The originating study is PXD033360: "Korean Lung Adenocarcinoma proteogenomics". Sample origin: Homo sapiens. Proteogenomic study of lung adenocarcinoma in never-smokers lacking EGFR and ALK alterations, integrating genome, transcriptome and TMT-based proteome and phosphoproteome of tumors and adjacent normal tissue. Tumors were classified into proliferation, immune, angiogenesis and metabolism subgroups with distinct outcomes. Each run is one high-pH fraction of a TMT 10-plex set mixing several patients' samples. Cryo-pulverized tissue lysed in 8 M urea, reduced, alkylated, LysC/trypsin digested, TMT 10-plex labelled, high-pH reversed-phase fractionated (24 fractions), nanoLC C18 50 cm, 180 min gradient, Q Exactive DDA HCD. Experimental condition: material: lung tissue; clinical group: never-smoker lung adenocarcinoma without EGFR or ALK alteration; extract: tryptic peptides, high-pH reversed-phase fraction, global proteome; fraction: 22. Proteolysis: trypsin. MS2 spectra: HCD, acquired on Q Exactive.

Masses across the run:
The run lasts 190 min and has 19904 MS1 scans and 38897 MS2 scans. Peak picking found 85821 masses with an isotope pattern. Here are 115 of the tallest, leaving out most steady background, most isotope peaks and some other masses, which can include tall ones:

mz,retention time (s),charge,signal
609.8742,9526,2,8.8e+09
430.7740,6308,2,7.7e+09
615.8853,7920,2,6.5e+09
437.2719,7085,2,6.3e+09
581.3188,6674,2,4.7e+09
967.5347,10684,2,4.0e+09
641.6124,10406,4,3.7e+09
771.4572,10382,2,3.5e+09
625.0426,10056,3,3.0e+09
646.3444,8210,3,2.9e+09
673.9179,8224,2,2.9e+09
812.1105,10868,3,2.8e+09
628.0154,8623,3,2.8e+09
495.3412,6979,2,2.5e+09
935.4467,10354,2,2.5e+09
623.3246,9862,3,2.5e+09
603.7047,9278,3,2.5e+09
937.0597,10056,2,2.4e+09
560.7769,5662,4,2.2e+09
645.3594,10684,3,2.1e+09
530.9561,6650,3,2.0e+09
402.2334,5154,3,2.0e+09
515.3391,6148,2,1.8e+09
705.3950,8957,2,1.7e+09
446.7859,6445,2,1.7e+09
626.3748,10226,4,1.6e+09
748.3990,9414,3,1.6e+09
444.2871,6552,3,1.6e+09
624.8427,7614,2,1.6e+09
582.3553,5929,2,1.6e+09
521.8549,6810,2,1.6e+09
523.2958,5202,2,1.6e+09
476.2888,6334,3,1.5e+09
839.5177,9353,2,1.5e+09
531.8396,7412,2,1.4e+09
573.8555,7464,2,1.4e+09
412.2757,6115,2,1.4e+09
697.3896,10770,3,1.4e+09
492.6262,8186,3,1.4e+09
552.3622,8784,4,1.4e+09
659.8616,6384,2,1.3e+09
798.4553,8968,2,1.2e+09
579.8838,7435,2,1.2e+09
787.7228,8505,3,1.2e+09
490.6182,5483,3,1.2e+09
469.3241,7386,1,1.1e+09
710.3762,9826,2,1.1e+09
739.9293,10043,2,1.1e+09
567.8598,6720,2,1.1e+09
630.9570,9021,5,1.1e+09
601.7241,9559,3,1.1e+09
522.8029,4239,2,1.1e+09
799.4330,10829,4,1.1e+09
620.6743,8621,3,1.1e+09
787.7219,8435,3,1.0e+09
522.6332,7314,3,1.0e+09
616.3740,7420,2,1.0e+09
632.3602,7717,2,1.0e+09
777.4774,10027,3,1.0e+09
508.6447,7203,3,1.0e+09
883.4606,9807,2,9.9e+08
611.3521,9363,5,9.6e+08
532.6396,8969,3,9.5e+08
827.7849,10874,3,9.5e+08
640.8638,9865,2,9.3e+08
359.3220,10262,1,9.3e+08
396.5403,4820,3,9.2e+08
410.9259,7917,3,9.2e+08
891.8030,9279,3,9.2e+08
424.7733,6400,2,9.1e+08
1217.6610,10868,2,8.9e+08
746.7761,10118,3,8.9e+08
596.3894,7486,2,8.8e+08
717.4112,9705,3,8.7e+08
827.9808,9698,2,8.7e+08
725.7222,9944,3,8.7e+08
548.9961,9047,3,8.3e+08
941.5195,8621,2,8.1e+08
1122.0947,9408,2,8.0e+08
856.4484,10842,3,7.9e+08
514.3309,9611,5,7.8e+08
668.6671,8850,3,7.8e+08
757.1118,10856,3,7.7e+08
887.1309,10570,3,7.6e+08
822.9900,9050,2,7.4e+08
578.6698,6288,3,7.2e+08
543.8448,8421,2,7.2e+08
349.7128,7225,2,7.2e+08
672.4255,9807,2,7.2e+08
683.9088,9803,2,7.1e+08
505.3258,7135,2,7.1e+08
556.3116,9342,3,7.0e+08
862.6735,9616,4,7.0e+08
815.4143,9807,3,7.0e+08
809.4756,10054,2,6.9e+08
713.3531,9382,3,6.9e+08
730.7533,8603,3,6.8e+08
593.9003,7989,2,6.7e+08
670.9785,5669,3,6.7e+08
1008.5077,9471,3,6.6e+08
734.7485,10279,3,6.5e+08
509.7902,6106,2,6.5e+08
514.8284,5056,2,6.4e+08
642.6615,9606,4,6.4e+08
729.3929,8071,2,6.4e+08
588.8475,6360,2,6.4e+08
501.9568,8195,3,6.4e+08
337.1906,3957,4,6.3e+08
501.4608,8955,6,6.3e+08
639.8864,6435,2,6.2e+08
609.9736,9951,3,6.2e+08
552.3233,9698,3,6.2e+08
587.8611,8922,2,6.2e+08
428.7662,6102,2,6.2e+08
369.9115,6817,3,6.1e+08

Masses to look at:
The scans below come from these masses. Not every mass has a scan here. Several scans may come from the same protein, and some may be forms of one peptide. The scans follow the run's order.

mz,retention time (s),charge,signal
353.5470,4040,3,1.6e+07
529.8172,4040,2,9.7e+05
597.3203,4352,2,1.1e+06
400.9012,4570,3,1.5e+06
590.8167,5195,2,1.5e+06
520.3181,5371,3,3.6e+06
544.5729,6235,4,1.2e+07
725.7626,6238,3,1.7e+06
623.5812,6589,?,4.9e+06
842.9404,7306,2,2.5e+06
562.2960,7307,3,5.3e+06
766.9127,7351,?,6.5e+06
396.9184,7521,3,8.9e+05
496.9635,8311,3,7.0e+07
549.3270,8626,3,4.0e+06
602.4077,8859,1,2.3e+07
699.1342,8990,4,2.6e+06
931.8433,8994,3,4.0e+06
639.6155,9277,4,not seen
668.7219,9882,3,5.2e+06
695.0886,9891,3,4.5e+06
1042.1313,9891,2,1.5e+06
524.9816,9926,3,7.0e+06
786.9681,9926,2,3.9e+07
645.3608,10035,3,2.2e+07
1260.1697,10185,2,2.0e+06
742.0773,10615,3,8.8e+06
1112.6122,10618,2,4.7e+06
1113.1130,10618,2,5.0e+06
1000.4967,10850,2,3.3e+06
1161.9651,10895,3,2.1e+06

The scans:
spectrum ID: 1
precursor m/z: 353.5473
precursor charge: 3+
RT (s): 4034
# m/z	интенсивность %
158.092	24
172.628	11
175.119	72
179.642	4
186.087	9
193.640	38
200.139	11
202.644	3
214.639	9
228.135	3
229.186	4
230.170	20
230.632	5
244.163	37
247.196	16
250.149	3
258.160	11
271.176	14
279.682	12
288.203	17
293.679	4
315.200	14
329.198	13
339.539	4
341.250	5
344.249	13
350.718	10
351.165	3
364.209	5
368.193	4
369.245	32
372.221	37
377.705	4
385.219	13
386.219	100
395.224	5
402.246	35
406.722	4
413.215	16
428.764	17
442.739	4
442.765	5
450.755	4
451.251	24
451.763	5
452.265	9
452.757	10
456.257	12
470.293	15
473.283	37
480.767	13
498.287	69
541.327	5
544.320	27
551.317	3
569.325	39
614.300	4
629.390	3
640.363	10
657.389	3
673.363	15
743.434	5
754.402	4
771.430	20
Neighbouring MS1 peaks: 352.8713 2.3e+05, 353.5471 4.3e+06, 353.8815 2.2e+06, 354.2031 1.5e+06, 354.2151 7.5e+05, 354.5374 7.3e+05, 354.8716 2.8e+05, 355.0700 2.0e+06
Ion assignments:
mz,ion
175.119,y1 +R
288.203,y2 +L
402.246,y3 +N
473.283,y4 +A
544.320,y5 +A
673.363,y6 +E
193.640,b1++ +(tmt)-R
258.160,b2++ +E
293.679,b3++ +A
657.389,b4 +A
329.198,b4++
771.430,b5 +N
386.219,b5++
442.765,b6++ +L
158.092,y1-NH3
271.176,y2-NH3
385.219,y3-NH3
456.257,y4-NH3
498.287,b2-NH3
569.325,b3-NH3
640.363,b4-NH3
754.402,b5-NH3
377.705,b5-NH3++
629.390,a4
743.434,a5
186.087,int. AN
200.139,int. NL-CO
228.135,int. NL
230.170,whole tag
Leading candidate: (tmt)-REAANLR
Match probability: 0.99
Source protein: Transport and Golgi organization protein 1 homolog (MIA3, Q5JRA6)

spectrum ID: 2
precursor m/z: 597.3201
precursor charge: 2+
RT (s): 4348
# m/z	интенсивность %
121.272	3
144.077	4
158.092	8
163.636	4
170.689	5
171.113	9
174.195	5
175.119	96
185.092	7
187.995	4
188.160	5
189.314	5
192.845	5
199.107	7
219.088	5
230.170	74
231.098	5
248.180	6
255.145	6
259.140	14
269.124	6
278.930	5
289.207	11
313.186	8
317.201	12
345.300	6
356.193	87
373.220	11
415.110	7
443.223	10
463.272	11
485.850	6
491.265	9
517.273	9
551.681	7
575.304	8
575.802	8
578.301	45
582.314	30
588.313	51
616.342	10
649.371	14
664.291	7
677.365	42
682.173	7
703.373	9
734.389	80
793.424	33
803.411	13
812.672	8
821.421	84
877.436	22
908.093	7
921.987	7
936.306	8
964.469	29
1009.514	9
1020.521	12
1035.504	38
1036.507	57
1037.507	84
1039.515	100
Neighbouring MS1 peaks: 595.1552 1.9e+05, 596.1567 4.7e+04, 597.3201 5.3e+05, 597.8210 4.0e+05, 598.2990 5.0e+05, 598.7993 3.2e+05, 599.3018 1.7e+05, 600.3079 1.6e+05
Ion assignments:
mz,ion
175.119,y1 +R
373.220,y3 +PT
517.273,y5 +GS
259.140,y5++
616.342,y6 +V
703.373,y7 +S
877.436,y9 +SS
317.201,b1 +(tmt)-S
491.265,b3 +SS
578.301,b4 +S
677.365,b5 +V
734.389,b6 +G
821.421,b7 +S
158.092,y1-NH3
356.193,y3-NH3
443.223,y4-NH3
803.411,b7-H2O
289.207,a1
463.272,a3
649.371,a5
793.424,a7
588.313,precursor-H2O++
171.113,int. PT-CO
185.092,int. SP
199.107,int. PT
230.170,whole tag
Leading candidate: (tmt)-SSSSVGSPTR
Match probability: 0.99
Source protein: Protein TANC2 (TANC2, Q9HCD6)

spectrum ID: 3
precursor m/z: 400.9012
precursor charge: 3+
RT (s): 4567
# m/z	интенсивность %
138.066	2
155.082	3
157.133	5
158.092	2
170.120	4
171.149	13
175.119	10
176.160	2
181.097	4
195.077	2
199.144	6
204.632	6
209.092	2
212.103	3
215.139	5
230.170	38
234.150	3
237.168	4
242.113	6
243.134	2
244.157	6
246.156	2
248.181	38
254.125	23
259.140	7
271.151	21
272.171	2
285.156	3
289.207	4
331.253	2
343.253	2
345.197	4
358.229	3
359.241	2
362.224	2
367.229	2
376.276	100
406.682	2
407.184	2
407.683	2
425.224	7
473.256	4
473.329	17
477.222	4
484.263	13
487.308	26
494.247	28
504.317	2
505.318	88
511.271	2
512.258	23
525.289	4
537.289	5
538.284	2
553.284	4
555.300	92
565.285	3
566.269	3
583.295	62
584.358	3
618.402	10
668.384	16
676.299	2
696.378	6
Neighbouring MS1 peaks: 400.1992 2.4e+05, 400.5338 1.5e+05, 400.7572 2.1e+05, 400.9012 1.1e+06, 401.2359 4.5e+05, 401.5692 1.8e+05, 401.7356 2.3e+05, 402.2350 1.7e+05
Ion assignments:
mz,ion
376.276,y1 +K(tmt)
505.318,y2 +E
618.402,y3 +L
271.151,b2 +NR
425.224,b4 +PG
512.258,b5 +S
583.295,b6 +A
696.378,b7 +L
487.308,y2-H2O
244.157,y2-H2O++
254.125,b2-NH3
494.247,b5-H2O
565.285,b6-H2O
566.269,b6-NH3
484.263,a5
555.300,a6
668.384,a7
155.082,int. PG
215.139,int. LE-CO
242.113,int. PGS
243.134,int. LE
230.170,whole tag
Leading candidate: NRPGSALEK(tmt)
Match probability: 0.99
Source protein: Cytochrome b-c1 complex subunit 1, mitochondrial (UQCRC1, P31930)

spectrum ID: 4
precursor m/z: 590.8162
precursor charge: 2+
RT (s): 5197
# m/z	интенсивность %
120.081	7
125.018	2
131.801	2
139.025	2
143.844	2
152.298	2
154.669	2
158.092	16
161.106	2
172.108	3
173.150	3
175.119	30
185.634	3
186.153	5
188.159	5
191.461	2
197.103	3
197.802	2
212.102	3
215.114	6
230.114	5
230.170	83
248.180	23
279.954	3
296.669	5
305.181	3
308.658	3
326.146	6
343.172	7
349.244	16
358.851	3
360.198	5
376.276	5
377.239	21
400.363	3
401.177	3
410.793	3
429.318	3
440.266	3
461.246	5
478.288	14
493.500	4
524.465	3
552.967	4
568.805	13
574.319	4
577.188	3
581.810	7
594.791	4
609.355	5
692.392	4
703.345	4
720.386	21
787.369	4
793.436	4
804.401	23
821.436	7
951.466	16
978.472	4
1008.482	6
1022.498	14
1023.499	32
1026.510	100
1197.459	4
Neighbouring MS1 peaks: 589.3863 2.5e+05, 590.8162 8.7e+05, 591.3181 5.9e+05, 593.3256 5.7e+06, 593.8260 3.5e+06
Ion assignments:
mz,ion
175.119,y1 +R
360.198,y3 +QG
461.246,y4 +T
703.345,y6 +NQ
804.401,y7 +T
377.239,b1 +(tmt)-F
478.288,b2 +T
720.386,b4 +NQ
821.436,b5 +T
158.092,y1-NH3
215.114,y2-NH3
343.172,y3-NH3
787.369,y7-NH3
574.319,b3-H2O
349.244,a1
692.392,a4
793.436,a5
581.810,precursor-H2O++
120.081,imm F
230.170,whole tag
Leading candidate: (tmt)-FTNQTQGR
Match probability: 0.95
Source protein: Peroxisomal membrane protein 11A (PEX11A, O75192)

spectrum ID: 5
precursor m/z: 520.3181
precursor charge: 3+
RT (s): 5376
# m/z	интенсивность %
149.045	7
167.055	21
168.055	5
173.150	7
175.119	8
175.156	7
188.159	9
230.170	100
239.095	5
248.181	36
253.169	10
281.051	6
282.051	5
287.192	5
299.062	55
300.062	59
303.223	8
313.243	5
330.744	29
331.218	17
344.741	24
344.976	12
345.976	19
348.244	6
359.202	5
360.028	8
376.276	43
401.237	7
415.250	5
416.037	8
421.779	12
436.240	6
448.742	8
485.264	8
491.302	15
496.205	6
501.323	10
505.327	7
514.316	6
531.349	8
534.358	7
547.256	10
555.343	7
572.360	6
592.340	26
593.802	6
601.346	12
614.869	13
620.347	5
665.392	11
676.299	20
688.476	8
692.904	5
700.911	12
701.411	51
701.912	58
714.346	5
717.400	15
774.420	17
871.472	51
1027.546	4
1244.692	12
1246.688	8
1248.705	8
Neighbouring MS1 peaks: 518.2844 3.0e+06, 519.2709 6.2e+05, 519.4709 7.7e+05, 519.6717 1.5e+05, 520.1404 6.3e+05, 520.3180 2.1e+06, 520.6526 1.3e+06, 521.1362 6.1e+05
Ion assignments:
mz,ion
376.276,y1 +K(tmt)
491.302,y2 +D
620.347,y3 +E
717.400,y4 +P
359.202,y4++
774.420,y5 +G
871.472,y6 +P
436.240,y6++
614.869,y7++ +K(tmt)
331.218,b1 +(tmt)-T
688.476,b2 +K(tmt)
344.741,b2++
421.779,b4++ +PG
592.340,b7++ +PED
303.223,a1
514.316,precursor-H2O+++
496.205,int. PGPED
230.170,whole tag
Leading candidate: (tmt)-TK(tmt)PGPEDK(tmt)
Match probability: 0.99
Source protein: Folate receptor beta (FOLR2, P14207)

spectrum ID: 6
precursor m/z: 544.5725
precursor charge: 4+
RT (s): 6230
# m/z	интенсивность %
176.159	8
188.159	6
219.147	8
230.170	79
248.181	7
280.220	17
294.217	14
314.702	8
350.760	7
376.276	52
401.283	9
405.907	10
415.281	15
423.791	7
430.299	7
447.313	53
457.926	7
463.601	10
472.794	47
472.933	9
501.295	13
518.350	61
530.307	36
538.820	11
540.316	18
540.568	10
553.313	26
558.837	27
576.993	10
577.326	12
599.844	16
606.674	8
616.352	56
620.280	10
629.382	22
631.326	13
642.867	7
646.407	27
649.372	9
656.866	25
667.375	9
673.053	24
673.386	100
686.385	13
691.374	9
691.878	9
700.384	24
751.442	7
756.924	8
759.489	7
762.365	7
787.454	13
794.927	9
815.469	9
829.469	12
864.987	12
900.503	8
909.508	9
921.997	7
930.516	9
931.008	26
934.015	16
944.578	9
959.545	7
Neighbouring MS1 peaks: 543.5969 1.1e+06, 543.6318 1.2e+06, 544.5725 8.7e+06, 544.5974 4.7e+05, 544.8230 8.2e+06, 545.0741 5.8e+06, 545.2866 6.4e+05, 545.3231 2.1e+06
Ion assignments:
mz,ion
376.276,y1 +K(tmt)
447.313,y2 +A
518.350,y3 +A
646.407,y4 +Q
759.489,y5 +L
558.837,y8++ +RNS
616.352,y9++ +D
794.927,y12++ +LED
294.217,b1++ +(tmt)-K(tmt)
350.760,b2++ +L
415.281,b3++ +E
944.578,b4 +D
472.794,b4++
530.307,b5++ +D
405.907,b6+++ +R
472.933,b8+++ +NS
829.469,b10++ +LQ
553.313,b10+++
864.987,b11++ +A
576.993,b11+++
900.503,b12++ +A
629.382,y4-NH3
599.844,b6-NH3++
656.866,b7-NH3++
700.384,b8-NH3++
756.924,b9-NH3++
540.316,precursor-NH3++++
230.170,whole tag
540.568,precursor-NH3++++ isotope
577.326,b11+++ isotope
Leading candidate: (tmt)-K(tmt)LEDDRNSLQAAK(tmt)
Match probability: 0.99
Source protein: Transport and Golgi organization protein 1 homolog (MIA3, Q5JRA6)

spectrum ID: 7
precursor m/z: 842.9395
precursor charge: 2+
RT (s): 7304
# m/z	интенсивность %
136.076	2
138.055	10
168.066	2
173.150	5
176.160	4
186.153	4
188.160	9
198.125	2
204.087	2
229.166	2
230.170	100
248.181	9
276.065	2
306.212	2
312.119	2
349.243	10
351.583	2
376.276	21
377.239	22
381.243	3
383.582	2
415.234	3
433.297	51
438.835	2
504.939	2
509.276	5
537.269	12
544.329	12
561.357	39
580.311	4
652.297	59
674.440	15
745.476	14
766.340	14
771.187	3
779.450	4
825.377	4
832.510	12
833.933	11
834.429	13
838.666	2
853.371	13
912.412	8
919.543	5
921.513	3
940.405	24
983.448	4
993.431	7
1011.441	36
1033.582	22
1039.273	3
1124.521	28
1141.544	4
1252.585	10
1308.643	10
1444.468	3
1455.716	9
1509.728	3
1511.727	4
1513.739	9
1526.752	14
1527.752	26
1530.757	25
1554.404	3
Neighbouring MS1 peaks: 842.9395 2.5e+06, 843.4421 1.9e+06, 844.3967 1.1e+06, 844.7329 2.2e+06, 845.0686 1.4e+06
Ion assignments:
mz,ion
376.276,y1 +K(tmt)
433.297,y2 +G
561.357,y3 +Q
674.440,y4 +I
745.476,y5 +A
832.510,y6 +S
919.543,y7 +S
1033.582,y8 +N
1308.643,y10 +C(cam)D
377.239,b1 +(tmt)-F
537.269,b2 +C(cam)
652.297,b3 +D
766.340,b4 +N
853.371,b5 +S
940.405,b6 +S
1011.441,b7 +A
1124.521,b8 +I
1252.585,b9 +Q
544.329,y3-NH3
993.431,b7-H2O
349.243,a1
509.276,a2
825.377,a5
912.412,a6
983.448,a7
833.933,precursor-H2O++
834.429,precursor-NH3++
276.065,int. C(cam)D
230.170,whole tag
Leading candidate: (tmt)-FC(cam)DNSSAIQGK(tmt)
Match probability: 0.99
Source protein: Phosphoribosylformylglycinamidine synthase (PFAS, O15067)

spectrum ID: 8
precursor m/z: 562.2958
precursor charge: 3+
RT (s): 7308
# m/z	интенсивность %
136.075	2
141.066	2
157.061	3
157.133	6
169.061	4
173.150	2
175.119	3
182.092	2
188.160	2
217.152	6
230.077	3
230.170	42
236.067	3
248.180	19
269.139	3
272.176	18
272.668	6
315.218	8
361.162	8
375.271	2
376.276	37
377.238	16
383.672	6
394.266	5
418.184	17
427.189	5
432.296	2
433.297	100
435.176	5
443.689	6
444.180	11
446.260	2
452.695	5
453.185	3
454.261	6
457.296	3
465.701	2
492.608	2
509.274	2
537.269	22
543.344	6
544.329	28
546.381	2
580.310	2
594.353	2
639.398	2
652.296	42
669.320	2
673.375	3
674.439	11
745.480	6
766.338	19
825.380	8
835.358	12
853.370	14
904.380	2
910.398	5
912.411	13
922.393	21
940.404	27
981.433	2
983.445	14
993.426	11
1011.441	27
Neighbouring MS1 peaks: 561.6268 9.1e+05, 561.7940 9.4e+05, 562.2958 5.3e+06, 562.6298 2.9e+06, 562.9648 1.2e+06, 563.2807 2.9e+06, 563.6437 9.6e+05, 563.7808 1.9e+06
The same neutral mass as scan 7, at another charge and at about the same time. Recurring here: that scan's b4, b5, b6, b7, y1, y2, y4 and y5.
Ion assignments:
mz,ion
376.276,y1 +K(tmt)
433.297,y2 +G
217.152,y2++
674.439,y4 +IQ
745.480,y5 +A
377.238,b1 +(tmt)-F
537.269,b2 +C(cam)
652.296,b3 +D
766.338,b4 +N
853.370,b5 +S
940.404,b6 +S
1011.441,b7 +A
543.344,y3-H2O
544.329,y3-NH3
272.668,y3-NH3++
835.358,b5-H2O
922.393,b6-H2O
993.426,b7-H2O
509.274,a2
825.380,a5
912.411,a6
983.445,a7
230.077,int. DN
230.170,whole tag
Leading candidate: (tmt)-FC(cam)DNSSAIQGK(tmt)
Match probability: 0.99
Source protein: Phosphoribosylformylglycinamidine synthase (PFAS, O15067)

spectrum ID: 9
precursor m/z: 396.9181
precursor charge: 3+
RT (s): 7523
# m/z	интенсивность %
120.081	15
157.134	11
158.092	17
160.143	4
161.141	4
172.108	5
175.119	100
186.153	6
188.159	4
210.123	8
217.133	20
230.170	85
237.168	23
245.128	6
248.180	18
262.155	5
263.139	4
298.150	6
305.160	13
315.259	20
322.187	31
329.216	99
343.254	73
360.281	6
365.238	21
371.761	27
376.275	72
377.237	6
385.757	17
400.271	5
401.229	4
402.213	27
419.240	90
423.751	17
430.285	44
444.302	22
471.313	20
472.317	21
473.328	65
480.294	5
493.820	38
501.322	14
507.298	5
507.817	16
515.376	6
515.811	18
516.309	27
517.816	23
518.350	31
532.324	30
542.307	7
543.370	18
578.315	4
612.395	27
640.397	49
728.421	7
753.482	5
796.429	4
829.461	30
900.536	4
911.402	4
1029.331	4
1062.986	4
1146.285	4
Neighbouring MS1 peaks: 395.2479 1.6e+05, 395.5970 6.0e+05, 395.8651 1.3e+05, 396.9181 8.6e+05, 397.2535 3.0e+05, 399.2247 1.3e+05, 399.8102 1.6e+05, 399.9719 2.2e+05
Ion assignments:
mz,ion
175.119,y1 +R
322.187,y2 +F
419.240,y3 +P
210.123,y3++
532.324,y4 +L
423.751,y7++ +TGR
343.254,b1 +(tmt)-L
444.302,b2 +T
501.322,b3 +G
329.216,b4++ +R
385.757,b5++ +L
507.817,b7++ +PF
158.092,y1-NH3
305.160,y2-NH3
401.229,y3-H2O
402.213,y3-NH3
728.421,y6-NH3
829.461,y7-NH3
640.397,b4-NH3
753.482,b5-NH3
315.259,a1
473.328,a3
217.133,int. PF-CO
245.128,int. PF
120.081,imm F
230.170,whole tag
Leading candidate: (tmt)-LTGRLPFR
Match probability: 0.99
Source protein: Valine--tRNA ligase (VARS1, P26640)

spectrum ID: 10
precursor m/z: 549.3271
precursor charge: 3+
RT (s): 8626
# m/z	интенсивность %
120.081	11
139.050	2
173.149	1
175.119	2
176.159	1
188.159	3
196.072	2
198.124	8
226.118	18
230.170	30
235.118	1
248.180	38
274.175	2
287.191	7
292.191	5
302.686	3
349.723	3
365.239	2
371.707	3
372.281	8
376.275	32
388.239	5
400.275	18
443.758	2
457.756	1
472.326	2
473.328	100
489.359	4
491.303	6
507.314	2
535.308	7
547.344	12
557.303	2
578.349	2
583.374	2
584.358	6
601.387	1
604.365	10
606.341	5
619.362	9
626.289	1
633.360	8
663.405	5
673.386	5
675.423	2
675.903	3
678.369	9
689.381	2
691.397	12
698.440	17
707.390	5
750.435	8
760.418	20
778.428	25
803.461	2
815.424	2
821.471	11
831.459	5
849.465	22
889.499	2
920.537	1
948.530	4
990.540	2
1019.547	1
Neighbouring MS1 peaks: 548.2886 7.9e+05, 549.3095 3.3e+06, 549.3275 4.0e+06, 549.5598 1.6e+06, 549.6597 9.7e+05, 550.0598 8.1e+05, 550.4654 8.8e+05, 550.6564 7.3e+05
Ion assignments:
mz,ion
376.275,y1 +K(tmt)
473.328,y2 +P
601.387,y3 +Q
698.440,y4 +P
349.723,y4++
287.191,b1 +(tmt)-G
400.275,b2 +I
547.344,b3 +F
604.365,b4 +G
691.397,b5 +S
778.428,b6 +S
849.465,b7 +A
948.530,b8 +V
583.374,y3-H2O
584.358,y3-NH3
673.386,b5-H2O
760.418,b6-H2O
831.459,b7-H2O
372.281,a2
663.405,a5
750.435,a6
821.471,a7
920.537,a8
198.124,int. PQ-CO
226.118,int. PQ
120.081,imm F
230.170,whole tag
Leading candidate: (tmt)-GIFGSSAVPQPK(tmt)
Match probability: 0.99
Source protein: Lysine-specific histone demethylase 1A (KDM1A, O60341)

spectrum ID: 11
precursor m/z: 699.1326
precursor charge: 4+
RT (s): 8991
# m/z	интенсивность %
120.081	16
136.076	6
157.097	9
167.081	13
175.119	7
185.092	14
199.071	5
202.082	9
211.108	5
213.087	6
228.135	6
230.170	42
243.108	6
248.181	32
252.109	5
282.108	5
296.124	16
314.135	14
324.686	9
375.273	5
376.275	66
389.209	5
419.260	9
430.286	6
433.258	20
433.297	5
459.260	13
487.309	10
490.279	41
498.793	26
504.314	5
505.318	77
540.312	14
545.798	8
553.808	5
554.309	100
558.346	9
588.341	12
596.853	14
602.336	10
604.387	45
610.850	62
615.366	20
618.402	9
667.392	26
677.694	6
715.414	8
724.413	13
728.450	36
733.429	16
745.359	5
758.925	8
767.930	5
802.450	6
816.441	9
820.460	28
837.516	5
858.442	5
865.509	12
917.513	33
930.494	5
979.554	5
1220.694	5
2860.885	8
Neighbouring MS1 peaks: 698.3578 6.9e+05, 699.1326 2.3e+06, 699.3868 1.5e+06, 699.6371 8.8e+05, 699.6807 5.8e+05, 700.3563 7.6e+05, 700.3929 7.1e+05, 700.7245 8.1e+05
Ion assignments:
mz,ion
376.275,y1 +K(tmt)
505.318,y2 +E
604.387,y3 +V
733.429,y4 +E
820.460,y5 +S
917.513,y6 +P
459.260,y6++
430.286,b2 +(tmt)-SL
558.346,b3 +Q
615.366,b4 +G
728.450,b5 +L
865.509,b6 +H
433.258,b6++
979.554,b7 +N
490.279,b7++
554.309,b8++ +Q
1220.694,b9 +L
610.850,b9++
667.392,b10++ +L
724.413,b11++ +N
767.930,b12++ +S
487.309,y2-H2O
715.414,y4-H2O
802.450,y5-H2O
545.798,b8-NH3++
602.336,b9-NH3++
758.925,b12-H2O++
816.441,b13-NH3++
930.494,b15-NH3++
837.516,a6
157.097,int. PS-CO
167.081,int. PS-H2O
185.092,int. PS
202.082,int. NS
213.087,int. DP
228.135,int. LN
243.108,int. NQ
252.109,int. HN
296.124,int. PSE-H2O
314.135,int. PSE
230.170,whole tag
Leading candidate: (tmt)-SLQGLHNQLLNSNLDPSEVEK(tmt)
Match probability: 0.99
Source protein: Valine--tRNA ligase (VARS1, P26640)

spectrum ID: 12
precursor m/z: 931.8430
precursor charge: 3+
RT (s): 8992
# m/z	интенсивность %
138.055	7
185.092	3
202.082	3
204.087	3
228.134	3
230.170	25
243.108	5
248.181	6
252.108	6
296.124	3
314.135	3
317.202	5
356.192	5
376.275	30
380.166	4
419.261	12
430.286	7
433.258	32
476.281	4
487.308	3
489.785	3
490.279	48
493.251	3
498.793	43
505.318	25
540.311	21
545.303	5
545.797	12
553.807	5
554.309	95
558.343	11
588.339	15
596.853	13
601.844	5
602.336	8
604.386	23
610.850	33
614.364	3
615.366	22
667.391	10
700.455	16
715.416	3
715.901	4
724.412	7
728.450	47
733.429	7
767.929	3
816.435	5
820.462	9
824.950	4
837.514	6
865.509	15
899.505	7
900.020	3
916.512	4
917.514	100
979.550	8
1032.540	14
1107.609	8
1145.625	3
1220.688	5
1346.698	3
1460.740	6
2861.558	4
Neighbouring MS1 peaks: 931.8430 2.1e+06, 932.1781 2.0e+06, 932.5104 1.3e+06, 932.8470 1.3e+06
The same neutral mass as scan 11, at another charge and at about the same time. The peaks in common include that scan's b11++, b12++, y1, y2, y3, y4, y5 and y6.
Ion assignments:
mz,ion
376.275,y1 +K(tmt)
505.318,y2 +E
604.386,y3 +V
733.429,y4 +E
820.462,y5 +S
917.514,y6 +P
1032.540,y7 +D
1145.625,y8 +L
1346.698,y10 +SN
1460.740,y11 +N
317.202,b1 +(tmt)-S
430.286,b2 +L
558.343,b3 +Q
615.366,b4 +G
728.450,b5 +L
865.509,b6 +H
433.258,b6++
979.550,b7 +N
490.279,b7++
1107.609,b8 +Q
554.309,b8++
1220.688,b9 +L
610.850,b9++
667.391,b10++ +L
724.412,b11++ +N
767.929,b12++ +S
824.950,b13++ +N
487.308,y2-H2O
715.416,y4-H2O
899.505,y6-H2O
545.303,b8-H2O++
545.797,b8-NH3++
601.844,b9-H2O++
602.336,b9-NH3++
715.901,b11-NH3++
816.435,b13-NH3++
700.455,a5
837.514,a6
185.092,int. PS
202.082,int. NS
228.134,int. LN
243.108,int. NQ
252.108,int. HN
296.124,int. PSE-H2O
314.135,int. PSE
356.192,int. NQL
380.166,int. HNQ
493.251,int. LHNQ
230.170,whole tag
Leading candidate: (tmt)-SLQGLHNQLLNSNLDPSEVEK(tmt)
Match probability: 0.99
Source protein: Valine--tRNA ligase (VARS1, P26640)

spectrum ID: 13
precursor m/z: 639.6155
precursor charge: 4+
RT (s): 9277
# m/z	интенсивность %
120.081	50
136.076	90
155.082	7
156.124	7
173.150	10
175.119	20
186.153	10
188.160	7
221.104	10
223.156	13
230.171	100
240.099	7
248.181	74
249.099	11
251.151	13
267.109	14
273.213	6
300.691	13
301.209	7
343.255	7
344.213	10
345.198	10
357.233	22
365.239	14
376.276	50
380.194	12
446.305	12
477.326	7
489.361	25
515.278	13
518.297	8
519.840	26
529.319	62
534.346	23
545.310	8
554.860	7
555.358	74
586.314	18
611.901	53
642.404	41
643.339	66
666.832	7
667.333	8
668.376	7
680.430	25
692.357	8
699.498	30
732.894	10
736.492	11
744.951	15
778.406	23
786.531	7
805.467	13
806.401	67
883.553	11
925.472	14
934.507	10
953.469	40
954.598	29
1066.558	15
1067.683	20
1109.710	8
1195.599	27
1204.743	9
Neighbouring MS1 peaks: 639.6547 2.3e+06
Ion assignments:
mz,ion
376.276,y1 +K(tmt)
477.326,y2 +T
534.346,y3 +G
446.305,y4++ +K(tmt)
519.840,y5++ +F
1109.710,y6 +A
555.358,y6++
611.901,y7++ +L
680.430,y8++ +H
744.951,y9++ +E
344.213,b1 +(tmt)-N
515.278,b3 +NG
586.314,b4 +A
643.339,b5 +G
806.401,b6 +Y
953.469,b7 +F
1066.558,b8 +L
1195.599,b9 +E
666.832,b10++ +H
778.406,a6
925.472,a7
223.156,int. HL-CO
249.099,int. EH-H2O
251.151,int. HL
267.109,int. EH
380.194,int. LEH
120.081,imm F
136.076,imm Y
230.171,whole tag
667.333,b10++ isotope
Leading candidate: (tmt)-NNGAGYFLEHLAFK(tmt)GTK(tmt) selected as M+1
Match probability: 0.99
Source protein: Cytochrome b-c1 complex subunit 1, mitochondrial (UQCRC1, P31930)

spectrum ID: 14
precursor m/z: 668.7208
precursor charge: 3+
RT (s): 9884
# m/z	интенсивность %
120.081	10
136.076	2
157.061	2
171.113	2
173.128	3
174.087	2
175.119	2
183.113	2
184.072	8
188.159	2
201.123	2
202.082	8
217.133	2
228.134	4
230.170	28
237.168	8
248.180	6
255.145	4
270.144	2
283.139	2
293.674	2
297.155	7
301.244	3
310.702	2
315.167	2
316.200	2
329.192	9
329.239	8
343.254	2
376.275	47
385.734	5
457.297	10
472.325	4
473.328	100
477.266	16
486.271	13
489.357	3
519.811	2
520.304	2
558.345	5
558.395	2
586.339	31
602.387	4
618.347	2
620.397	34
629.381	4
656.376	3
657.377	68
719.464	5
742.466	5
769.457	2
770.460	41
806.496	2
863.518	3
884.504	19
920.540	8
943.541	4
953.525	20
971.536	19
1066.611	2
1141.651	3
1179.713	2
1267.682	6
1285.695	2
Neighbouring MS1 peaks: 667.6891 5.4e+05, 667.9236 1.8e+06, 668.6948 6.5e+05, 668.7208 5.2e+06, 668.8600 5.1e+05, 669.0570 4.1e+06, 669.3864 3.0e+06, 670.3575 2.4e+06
Ion assignments:
mz,ion
376.275,y1 +K(tmt)
473.328,y2 +P
237.168,y2++
620.397,y3 +F
310.702,y3++
719.464,y4 +V
806.496,y5 +S
863.518,y6 +G
920.540,y7 +G
329.239,b1 +(tmt)-V
457.297,b2 +Q
586.339,b3 +E
657.377,b4 +A
770.460,b5 +I
884.504,b6 +N
971.536,b7 +S
1141.651,b9 +LG
1285.695,b11 +GS
602.387,y3-H2O
953.525,b7-H2O
1066.611,b8-H2O
1267.682,b11-H2O
301.244,a1
558.345,a3
629.381,a4
742.466,a5
943.541,a7
171.113,int. LG
173.128,int. SL-CO
174.087,int. NS-CO
183.113,int. SL-H2O
184.072,int. NS-H2O
201.123,int. SL
202.082,int. NS
228.134,int. IN
297.155,int. INS-H2O
315.167,int. INS
120.081,imm F
230.170,whole tag
Leading candidate: (tmt)-VQEAINSLGGSVFPK(tmt)
Match probability: 0.99
Source protein: Translation initiation factor eIF2 assembly protein (CDC123, O75794)

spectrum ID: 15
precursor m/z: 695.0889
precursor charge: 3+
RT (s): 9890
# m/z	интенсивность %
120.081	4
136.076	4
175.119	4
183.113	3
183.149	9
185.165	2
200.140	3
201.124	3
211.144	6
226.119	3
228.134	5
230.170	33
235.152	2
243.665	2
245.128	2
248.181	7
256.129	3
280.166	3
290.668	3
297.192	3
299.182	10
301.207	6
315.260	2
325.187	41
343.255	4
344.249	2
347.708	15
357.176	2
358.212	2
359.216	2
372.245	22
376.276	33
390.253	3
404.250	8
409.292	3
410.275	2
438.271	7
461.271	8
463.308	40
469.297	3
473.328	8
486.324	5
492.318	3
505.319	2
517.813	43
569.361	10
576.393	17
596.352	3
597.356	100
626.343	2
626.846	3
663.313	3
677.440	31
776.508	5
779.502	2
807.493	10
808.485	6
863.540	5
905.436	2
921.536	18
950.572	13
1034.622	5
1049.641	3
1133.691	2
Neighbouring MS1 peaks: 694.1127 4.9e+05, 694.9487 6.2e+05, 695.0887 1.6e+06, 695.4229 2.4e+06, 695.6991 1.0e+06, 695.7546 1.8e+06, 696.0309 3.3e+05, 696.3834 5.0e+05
Ion assignments:
mz,ion
376.276,y1 +K(tmt)
463.308,y2 +S
576.393,y3 +L
677.440,y4 +T
776.508,y5 +V
863.540,y6 +S
950.572,y7 +S
1049.641,y8 +V
301.207,b1 +(tmt)-A
372.245,b2 +A
469.297,b3 +P
597.356,b4 +Q
807.493,b6 +PL
921.536,b7 +N
1034.622,b8 +L
1133.691,b9 +V
344.249,a2
569.361,a4
779.502,a6
183.113,int. VT-H2O
183.149,int. PL-CO
200.140,int. LN-CO
201.124,int. VT
211.144,int. PL
226.119,int. PQ
228.134,int. LN
325.187,int. PLN
438.271,int. PLNL
230.170,whole tag
Leading candidate: (tmt)-AAPQPLNLVSSVTLSK(tmt)
Match probability: 0.99
Source protein: Forkhead box protein P1 (FOXP1, Q9H334)

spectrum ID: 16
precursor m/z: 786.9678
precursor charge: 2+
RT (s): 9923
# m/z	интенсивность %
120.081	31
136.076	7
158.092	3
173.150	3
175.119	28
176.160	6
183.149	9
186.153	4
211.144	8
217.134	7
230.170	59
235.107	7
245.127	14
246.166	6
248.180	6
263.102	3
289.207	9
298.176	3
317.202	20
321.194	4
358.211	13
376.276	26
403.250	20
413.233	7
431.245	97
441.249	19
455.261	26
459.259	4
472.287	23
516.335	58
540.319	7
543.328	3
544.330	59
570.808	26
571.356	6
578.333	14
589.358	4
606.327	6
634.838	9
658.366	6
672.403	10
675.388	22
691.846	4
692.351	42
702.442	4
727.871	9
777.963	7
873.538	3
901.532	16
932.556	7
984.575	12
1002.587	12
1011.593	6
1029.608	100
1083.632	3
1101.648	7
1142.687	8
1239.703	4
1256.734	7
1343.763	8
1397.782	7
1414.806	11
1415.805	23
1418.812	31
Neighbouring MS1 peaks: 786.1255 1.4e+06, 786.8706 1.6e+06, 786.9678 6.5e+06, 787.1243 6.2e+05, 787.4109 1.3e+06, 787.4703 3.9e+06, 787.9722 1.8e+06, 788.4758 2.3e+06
Ion assignments:
mz,ion
175.119,y1 +R
472.287,y4 +PLS
571.356,y5 +V
672.403,y6 +T
932.556,y8 +FI
1029.608,y9 +P
1142.687,y10 +I
1256.734,y11 +N
317.202,b1 +(tmt)-S
431.245,b2 +N
544.330,b3 +I
901.532,b6 +PFI
1002.587,b7 +T
1101.648,b8 +V
158.092,y1-NH3
245.127,y2-NH3
358.211,y3-NH3
455.261,y4-NH3
1011.593,y9-H2O
1239.703,y11-NH3
413.233,b2-H2O
984.575,b7-H2O
1083.632,b8-H2O
289.207,a1
403.250,a2
516.335,a3
873.538,a6
777.963,precursor-H2O++
183.149,int. IP-CO
211.144,int. IP
298.176,int. TVP
459.259,int. PFIT
120.081,imm F
230.170,whole tag
Leading candidate: (tmt)-SNIPFITVPLSR
Match probability: 0.99
Source protein: Delta-1-pyrroline-5-carboxylate synthase (ALDH18A1, P54886)

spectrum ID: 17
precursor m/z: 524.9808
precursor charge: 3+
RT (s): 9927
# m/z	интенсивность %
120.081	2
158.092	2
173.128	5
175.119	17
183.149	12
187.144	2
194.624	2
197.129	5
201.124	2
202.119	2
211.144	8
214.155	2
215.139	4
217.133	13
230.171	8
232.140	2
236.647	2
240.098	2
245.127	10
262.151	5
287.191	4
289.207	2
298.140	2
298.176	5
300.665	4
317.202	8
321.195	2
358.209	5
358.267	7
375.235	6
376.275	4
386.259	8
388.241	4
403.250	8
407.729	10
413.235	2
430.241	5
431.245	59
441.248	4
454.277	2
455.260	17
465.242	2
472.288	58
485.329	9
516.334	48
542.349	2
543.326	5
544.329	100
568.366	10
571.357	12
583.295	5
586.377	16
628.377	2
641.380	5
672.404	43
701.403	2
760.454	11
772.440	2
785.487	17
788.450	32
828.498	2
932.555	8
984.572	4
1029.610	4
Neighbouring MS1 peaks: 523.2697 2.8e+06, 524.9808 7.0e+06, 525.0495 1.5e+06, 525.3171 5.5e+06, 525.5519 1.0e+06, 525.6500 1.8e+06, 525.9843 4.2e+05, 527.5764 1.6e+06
Same neutral mass as scan 16, in a different charge state and at about the same time. Shared peaks include scan 16's b2, b3, y1, y4, y5, y6, y8 and y9.
Ion assignments:
mz,ion
175.119,y1 +R
262.151,y2 +S
375.235,y3 +L
472.288,y4 +P
236.647,y4++
571.357,y5 +V
672.404,y6 +T
785.487,y7 +I
932.555,y8 +F
1029.610,y9 +P
317.202,b1 +(tmt)-S
431.245,b2 +N
544.329,b3 +I
641.380,b4 +P
788.450,b5 +F
158.092,y1-NH3
245.127,y2-NH3
358.209,y3-NH3
454.277,y4-H2O
455.260,y4-NH3
413.235,b2-H2O
984.572,b7-H2O
289.207,a1
403.250,a2
516.334,a3
760.454,a5
173.128,int. TV-CO
183.149,int. IP-CO
187.144,int. IT-CO
197.129,int. VP
201.124,int. TV
211.144,int. IP
215.139,int. IT
298.176,int. TVP
120.081,imm F
230.171,whole tag
Leading candidate: (tmt)-SNIPFITVPLSR
Match probability: 0.99
Source protein: Delta-1-pyrroline-5-carboxylate synthase (ALDH18A1, P54886)

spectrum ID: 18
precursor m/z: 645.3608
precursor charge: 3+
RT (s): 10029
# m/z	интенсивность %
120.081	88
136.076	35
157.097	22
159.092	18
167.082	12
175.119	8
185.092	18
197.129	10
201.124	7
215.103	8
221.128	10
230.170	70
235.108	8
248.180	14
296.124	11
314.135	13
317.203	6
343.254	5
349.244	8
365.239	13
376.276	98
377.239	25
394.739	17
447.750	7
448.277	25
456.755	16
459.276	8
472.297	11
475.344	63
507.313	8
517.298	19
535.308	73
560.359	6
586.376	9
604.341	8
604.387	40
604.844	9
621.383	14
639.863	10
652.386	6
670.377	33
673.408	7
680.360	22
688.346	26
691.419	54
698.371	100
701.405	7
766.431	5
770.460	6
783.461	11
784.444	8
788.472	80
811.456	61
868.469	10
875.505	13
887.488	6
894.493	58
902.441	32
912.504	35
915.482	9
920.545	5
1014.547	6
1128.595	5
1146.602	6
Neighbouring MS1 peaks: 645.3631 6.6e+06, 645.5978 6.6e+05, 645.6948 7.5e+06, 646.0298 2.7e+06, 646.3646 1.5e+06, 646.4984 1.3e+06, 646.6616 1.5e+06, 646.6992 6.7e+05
Ion assignments:
mz,ion
376.276,y1 +K(tmt)
475.344,y2 +V
604.387,y3 +E
691.419,y4 +S
788.472,y5 +P
394.739,y5++
875.505,y6 +S
377.239,b1 +(tmt)-F
448.277,b2 +A
535.308,b3 +S
698.371,b4 +Y
811.456,b5 +L
912.504,b6 +T
1146.602,b8 +FS
586.376,y3-H2O
673.408,y4-H2O
770.460,y5-H2O
517.298,b3-H2O
680.360,b4-H2O
894.493,b6-H2O
1128.595,b8-H2O
349.244,a1
507.313,a3
670.377,a4
783.461,a5
157.097,int. SP-CO
167.082,int. SP-H2O
185.092,int. SP
235.108,int. FS
296.124,int. PSE-H2O
314.135,int. PSE
120.081,imm F
136.076,imm Y
230.170,whole tag
Leading candidate: (tmt)-FASYLTFSPSEVK(tmt)
Match probability: 0.99
Source protein: Delta-1-pyrroline-5-carboxylate synthase (ALDH18A1, P54886)

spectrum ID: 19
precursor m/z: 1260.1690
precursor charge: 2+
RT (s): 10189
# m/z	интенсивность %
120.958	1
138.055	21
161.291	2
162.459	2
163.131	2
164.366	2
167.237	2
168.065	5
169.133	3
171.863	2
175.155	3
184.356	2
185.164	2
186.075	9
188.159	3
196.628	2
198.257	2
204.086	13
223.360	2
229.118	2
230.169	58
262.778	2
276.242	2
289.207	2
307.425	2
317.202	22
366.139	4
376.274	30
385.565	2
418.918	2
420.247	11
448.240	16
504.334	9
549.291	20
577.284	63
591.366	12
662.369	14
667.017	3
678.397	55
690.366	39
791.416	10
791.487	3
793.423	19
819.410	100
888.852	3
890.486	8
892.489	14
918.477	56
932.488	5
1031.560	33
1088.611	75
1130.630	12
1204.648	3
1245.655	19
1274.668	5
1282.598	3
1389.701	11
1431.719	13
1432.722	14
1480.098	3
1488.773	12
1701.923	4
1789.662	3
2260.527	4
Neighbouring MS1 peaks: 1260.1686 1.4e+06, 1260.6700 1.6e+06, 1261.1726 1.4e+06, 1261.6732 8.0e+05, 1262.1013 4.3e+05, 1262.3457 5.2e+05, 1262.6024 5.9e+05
Ion assignments:
mz,ion
376.274,y1 +K(tmt)
504.334,y2 +Q
591.366,y3 +S
678.397,y4 +S
793.423,y5 +D
892.489,y6 +V
1088.611,y8 +PV
1274.668,y10 +AD
1389.701,y11 +D
1488.773,y12 +V
317.202,b1 +(tmt)-S
448.240,b2 +M
577.284,b3 +E
690.366,b4 +I
819.410,b5 +E
918.477,b6 +V
1031.560,b7 +L
1130.630,b8 +V
1245.655,b9 +D
1431.719,b11 +AD
289.207,a1
420.247,a2
549.291,a3
662.369,a4
791.416,a5
890.486,a6
229.118,int. EV
230.169,whole tag
1432.722,b11 isotope
Leading candidate: (tmt)-SMEIEVLVDADPVVDSSQK(tmt)
Match probability: 0.99
Source protein: Cytosolic acyl coenzyme A thioester hydrolase (ACOT7, O00154)

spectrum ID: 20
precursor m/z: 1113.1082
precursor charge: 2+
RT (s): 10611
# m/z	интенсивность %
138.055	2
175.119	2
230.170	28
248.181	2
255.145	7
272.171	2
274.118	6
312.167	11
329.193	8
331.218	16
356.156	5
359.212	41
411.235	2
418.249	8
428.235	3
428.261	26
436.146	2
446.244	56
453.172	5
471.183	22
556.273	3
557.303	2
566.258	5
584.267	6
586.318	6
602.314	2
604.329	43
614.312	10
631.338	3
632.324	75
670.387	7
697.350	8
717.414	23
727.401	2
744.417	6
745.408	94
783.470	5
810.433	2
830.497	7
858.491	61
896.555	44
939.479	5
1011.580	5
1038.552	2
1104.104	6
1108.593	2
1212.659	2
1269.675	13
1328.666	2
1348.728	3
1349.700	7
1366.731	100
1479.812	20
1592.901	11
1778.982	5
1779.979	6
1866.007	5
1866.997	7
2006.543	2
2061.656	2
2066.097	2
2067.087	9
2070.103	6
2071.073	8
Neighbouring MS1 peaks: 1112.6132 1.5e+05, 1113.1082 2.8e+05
Ion assignments:
mz,ion
175.119,y1 +R
272.171,y2 +P
329.193,y3 +G
428.261,y4 +V
557.303,y5 +E
670.387,y6 +L
783.470,y7 +L
896.555,y8 +L
1011.580,y9 +D
1212.659,y11 +SN
1269.675,y12 +G
1366.731,y13 +P
1479.812,y14 +L
1592.901,y15 +L
1778.982,y16 +W
1866.007,y17 +S
359.212,b1 +(tmt)-E
446.244,b2 +S
632.324,b3 +W
745.408,b4 +L
858.491,b5 +L
1328.666,b10
255.145,y2-NH3
312.167,y3-NH3
411.235,y4-NH3
1108.593,y10-NH3
1348.728,y13-H2O
1349.700,y13-NH3
428.235,b2-H2O
614.312,b3-H2O
727.401,b4-H2O
331.218,a1
418.249,a2
604.329,a3
717.414,a4
830.497,a5
1104.104,precursor-NH3++
274.118,int. SW
356.156,int. PGSN
471.183,int. PGSND
584.267,int. PGSNDL
230.170,whole tag
1779.979,y16 isotope
1866.997,y17 isotope
Leading candidate: (tmt)-ESWLLPGSNDLLLEVGPR selected as M+1
Match probability: 0.99
Source protein: Phosphoribosylformylglycinamidine synthase (PFAS, O15067)

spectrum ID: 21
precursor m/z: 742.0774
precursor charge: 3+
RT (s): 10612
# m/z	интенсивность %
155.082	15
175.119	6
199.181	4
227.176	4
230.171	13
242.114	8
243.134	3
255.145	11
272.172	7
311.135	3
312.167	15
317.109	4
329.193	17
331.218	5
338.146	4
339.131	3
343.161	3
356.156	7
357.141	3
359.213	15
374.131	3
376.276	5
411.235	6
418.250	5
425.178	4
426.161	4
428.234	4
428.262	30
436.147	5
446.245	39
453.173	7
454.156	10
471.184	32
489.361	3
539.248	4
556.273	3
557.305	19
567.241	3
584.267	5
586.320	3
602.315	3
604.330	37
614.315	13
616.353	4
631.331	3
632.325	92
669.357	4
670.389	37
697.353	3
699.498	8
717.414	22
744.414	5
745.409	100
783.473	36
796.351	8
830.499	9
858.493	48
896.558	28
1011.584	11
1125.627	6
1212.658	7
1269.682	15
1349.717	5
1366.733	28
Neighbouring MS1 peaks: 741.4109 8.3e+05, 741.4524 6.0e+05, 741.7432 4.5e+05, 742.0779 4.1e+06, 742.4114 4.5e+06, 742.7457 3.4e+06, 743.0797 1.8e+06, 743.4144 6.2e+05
Ion assignments:
mz,ion
175.119,y1 +R
272.172,y2 +P
329.193,y3 +G
428.262,y4 +V
557.305,y5 +E
670.389,y6 +L
783.473,y7 +L
896.558,y8 +L
1011.584,y9 +D
1125.627,y10 +N
1212.658,y11 +S
1269.682,y12 +G
1366.733,y13 +P
359.213,b1 +(tmt)-E
446.245,b2 +S
632.325,b3 +W
745.409,b4 +L
858.493,b5 +L
255.145,y2-NH3
312.167,y3-NH3
411.235,y4-NH3
1349.717,y13-NH3
428.234,b2-H2O
614.315,b3-H2O
331.218,a1
418.250,a2
604.330,a3
717.414,a4
830.499,a5
155.082,int. PG
199.181,int. LL-CO
227.176,int. LL
242.114,int. PGS
243.134,int. LE
317.109,int. SND
343.161,int. NDL
356.156,int. PGSN
374.131,int. GSND
471.184,int. PGSND
584.267,int. PGSNDL
230.171,whole tag
Leading candidate: (tmt)-ESWLLPGSNDLLLEVGPR
Match probability: 0.99
Source protein: Phosphoribosylformylglycinamidine synthase (PFAS, O15067)

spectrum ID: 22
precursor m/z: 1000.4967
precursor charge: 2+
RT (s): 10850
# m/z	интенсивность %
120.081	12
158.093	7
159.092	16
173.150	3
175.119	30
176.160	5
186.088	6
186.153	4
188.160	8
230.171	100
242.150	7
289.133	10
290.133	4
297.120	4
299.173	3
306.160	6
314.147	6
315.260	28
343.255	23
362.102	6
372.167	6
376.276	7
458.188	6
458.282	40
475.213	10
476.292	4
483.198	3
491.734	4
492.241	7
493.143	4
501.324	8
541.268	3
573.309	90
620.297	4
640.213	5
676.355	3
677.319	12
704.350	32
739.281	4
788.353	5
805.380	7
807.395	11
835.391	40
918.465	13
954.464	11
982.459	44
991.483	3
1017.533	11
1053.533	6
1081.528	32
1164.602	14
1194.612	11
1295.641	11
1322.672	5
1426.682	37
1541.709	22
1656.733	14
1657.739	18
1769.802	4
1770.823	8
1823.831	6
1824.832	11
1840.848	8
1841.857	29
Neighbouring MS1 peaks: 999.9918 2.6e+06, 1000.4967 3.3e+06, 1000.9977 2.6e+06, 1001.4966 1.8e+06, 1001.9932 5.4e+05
Ion assignments:
mz,ion
175.119,y1 +R
306.160,y2 +M
492.241,y3 +W
620.297,y4 +Q
677.319,y5 +G
805.380,y6 +Q
918.465,y7 +L
1017.533,y8 +V
1164.602,y9 +F
1295.641,y10 +M
1426.682,y11 +M
1541.709,y12 +D
1656.733,y13 +D
343.255,b1 +(tmt)-I
458.282,b2 +D
573.309,b3 +D
704.350,b4 +M
835.391,b5 +M
982.459,b6 +F
1081.528,b7 +V
1194.612,b8 +L
1322.672,b9 +Q
158.093,y1-NH3
289.133,y2-NH3
475.213,y3-NH3
788.353,y6-NH3
315.260,a1
676.355,a4
807.395,a5
954.464,a6
1053.533,a7
991.483,precursor-NH3++
186.088,int. QG
242.150,int. LQ
299.173,int. LQG
314.147,int. QGQ
362.102,int. DDM
372.167,int. GQW
493.143,int. DDMM
120.081,imm F
159.092,imm W
230.171,whole tag
1657.739,y13 isotope
Leading candidate: (tmt)-IDDMMFVLQGQWMR selected as M+1
Match probability: 0.99
Source protein: Cytochrome b-c1 complex subunit 1, mitochondrial (UQCRC1, P31930)

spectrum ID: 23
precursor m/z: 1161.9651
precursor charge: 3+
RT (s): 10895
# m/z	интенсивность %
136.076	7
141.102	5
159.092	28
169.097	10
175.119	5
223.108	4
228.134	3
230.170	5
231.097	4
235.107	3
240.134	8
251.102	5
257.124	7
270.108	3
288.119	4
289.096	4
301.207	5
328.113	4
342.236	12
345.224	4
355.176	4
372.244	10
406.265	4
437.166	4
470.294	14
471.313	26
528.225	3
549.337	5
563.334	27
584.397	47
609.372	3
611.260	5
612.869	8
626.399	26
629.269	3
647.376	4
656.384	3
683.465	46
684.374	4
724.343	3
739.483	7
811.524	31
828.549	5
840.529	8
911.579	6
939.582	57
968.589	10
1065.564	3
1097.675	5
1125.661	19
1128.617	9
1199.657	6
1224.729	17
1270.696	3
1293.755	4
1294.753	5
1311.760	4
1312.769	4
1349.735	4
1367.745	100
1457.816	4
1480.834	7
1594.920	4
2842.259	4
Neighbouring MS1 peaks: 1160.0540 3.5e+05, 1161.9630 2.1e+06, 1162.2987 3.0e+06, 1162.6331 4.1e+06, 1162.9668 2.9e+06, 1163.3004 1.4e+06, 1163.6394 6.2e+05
Ion assignments:
mz,ion
175.119,y1 +R
345.224,y3 +GL
626.399,y6 +PAL
739.483,y7 +L
840.529,y8 +T
968.589,y10 +GA
1128.617,y11 +C(cam)
1199.657,y12 +A
1270.696,y13 +A
1367.745,y14 +P
684.374,y14++
1480.834,y15 +I
301.207,b1 +(tmt)-A
372.244,b2 +A
471.313,b3 +V
584.397,b4 +L
683.465,b5 +V
811.524,b6 +Q
939.582,b7 +Q
1125.661,b8 +W
1224.729,b9 +V
1311.760,b10 +S
609.372,y6-NH3
1349.735,y14-H2O
1293.755,b10-H2O
141.102,int. PA-CO
169.097,int. PA
223.108,int. SY-CO
228.134,int. VQ
231.097,int. TE
235.107,int. YA
240.134,int. PAA
251.102,int. SY
257.124,int. QQ
270.108,int. ADT-H2O
288.119,int. ADT
289.096,int. AC(cam)G
437.166,int. SYAD
528.225,int. PAAC(cam)GA
136.076,imm Y
159.092,imm W
230.170,whole tag
1294.753,b10-H2O isotope
1312.769,b10 isotope
Leading candidate: (tmt)-AAVLVQQWVSYADTELIPAAC(cam)GATLPALGLR
Match probability: 0.99
Source protein: Valine--tRNA ligase (VARS1, P26640)

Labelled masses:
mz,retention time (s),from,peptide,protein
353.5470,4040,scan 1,(tmt)-REAANLR,MIA3
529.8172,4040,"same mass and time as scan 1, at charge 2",(tmt)-REAANLR,MIA3
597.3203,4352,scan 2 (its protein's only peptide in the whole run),(tmt)-SSSSVGSPTR,TANC2 (rests on one peptide)
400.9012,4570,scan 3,NRPGSALEK(tmt),UQCRC1
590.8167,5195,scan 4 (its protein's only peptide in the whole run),(tmt)-FTNQTQGR,PEX11A (rests on one peptide)
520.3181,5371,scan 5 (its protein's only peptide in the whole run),(tmt)-TK(tmt)PGPEDK(tmt),FOLR2 (rests on one peptide)
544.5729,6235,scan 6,(tmt)-K(tmt)LEDDRNSLQAAK(tmt),MIA3
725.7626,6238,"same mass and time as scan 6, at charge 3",(tmt)-K(tmt)LEDDRNSLQAAK(tmt),MIA3
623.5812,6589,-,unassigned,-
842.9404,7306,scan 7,(tmt)-FC(cam)DNSSAIQGK(tmt),PFAS
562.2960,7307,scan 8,(tmt)-FC(cam)DNSSAIQGK(tmt),PFAS
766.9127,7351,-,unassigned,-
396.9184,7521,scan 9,(tmt)-LTGRLPFR,VARS1
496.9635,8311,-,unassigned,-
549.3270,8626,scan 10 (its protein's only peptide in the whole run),(tmt)-GIFGSSAVPQPK(tmt),KDM1A (rests on one peptide)
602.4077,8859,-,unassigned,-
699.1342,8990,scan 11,(tmt)-SLQGLHNQLLNSNLDPSEVEK(tmt),VARS1
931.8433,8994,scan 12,(tmt)-SLQGLHNQLLNSNLDPSEVEK(tmt),VARS1
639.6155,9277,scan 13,(tmt)-NNGAGYFLEHLAFK(tmt)GTK(tmt) selected as M+1,UQCRC1
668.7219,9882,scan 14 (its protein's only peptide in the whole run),(tmt)-VQEAINSLGGSVFPK(tmt),CDC123 (rests on one peptide)
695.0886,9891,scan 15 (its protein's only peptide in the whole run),(tmt)-AAPQPLNLVSSVTLSK(tmt),FOXP1 (rests on one peptide)
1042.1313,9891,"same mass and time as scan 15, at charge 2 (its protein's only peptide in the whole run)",(tmt)-AAPQPLNLVSSVTLSK(tmt),FOXP1 (rests on one peptide)
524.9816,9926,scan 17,(tmt)-SNIPFITVPLSR,ALDH18A1
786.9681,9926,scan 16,(tmt)-SNIPFITVPLSR,ALDH18A1
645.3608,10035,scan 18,(tmt)-FASYLTFSPSEVK(tmt),ALDH18A1
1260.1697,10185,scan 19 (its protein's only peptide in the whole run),(tmt)-SMEIEVLVDADPVVDSSQK(tmt),ACOT7 (rests on one peptide)
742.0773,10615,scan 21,(tmt)-ESWLLPGSNDLLLEVGPR,PFAS
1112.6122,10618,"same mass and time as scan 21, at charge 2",(tmt)-ESWLLPGSNDLLLEVGPR,PFAS
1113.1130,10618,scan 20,(tmt)-ESWLLPGSNDLLLEVGPR selected as M+1,PFAS
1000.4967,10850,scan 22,(tmt)-IDDMMFVLQGQWMR selected as M+1,UQCRC1
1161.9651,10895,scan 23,(tmt)-AAVLVQQWVSYADTELIPAAC(cam)GATLPALGLR,VARS1

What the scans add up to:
- Scans 1 and 6: 2 peptides of Transport and Golgi organization protein 1 homolog (MIA3, Q5JRA6). These scans cover residues 1494-1506 and 1617-1623 of its 1907 residues.
- Scans 3, 13 and 22: 3 peptides of Cytochrome b-c1 complex subunit 1, mitochondrial (UQCRC1, P31930). These scans cover residues 86-111 and 365-378 of its 480 residues.
- Scans 7, 8, 20 and 21: 2 peptides of Phosphoribosylformylglycinamidine synthase (PFAS, O15067). These scans cover residues 76-93 and 269-279 of its 1338 residues.
- Scans 9, 11, 12 and 23: 3 peptides of Valine--tRNA ligase (VARS1, P26640). These scans cover residues 92-122, 840-847 and 881-901 of its 1264 residues.
- Scans 16, 17 and 18: 2 peptides of Delta-1-pyrroline-5-carboxylate synthase (ALDH18A1, P54886). These scans cover residues 44-55 and 650-662 of its 795 residues.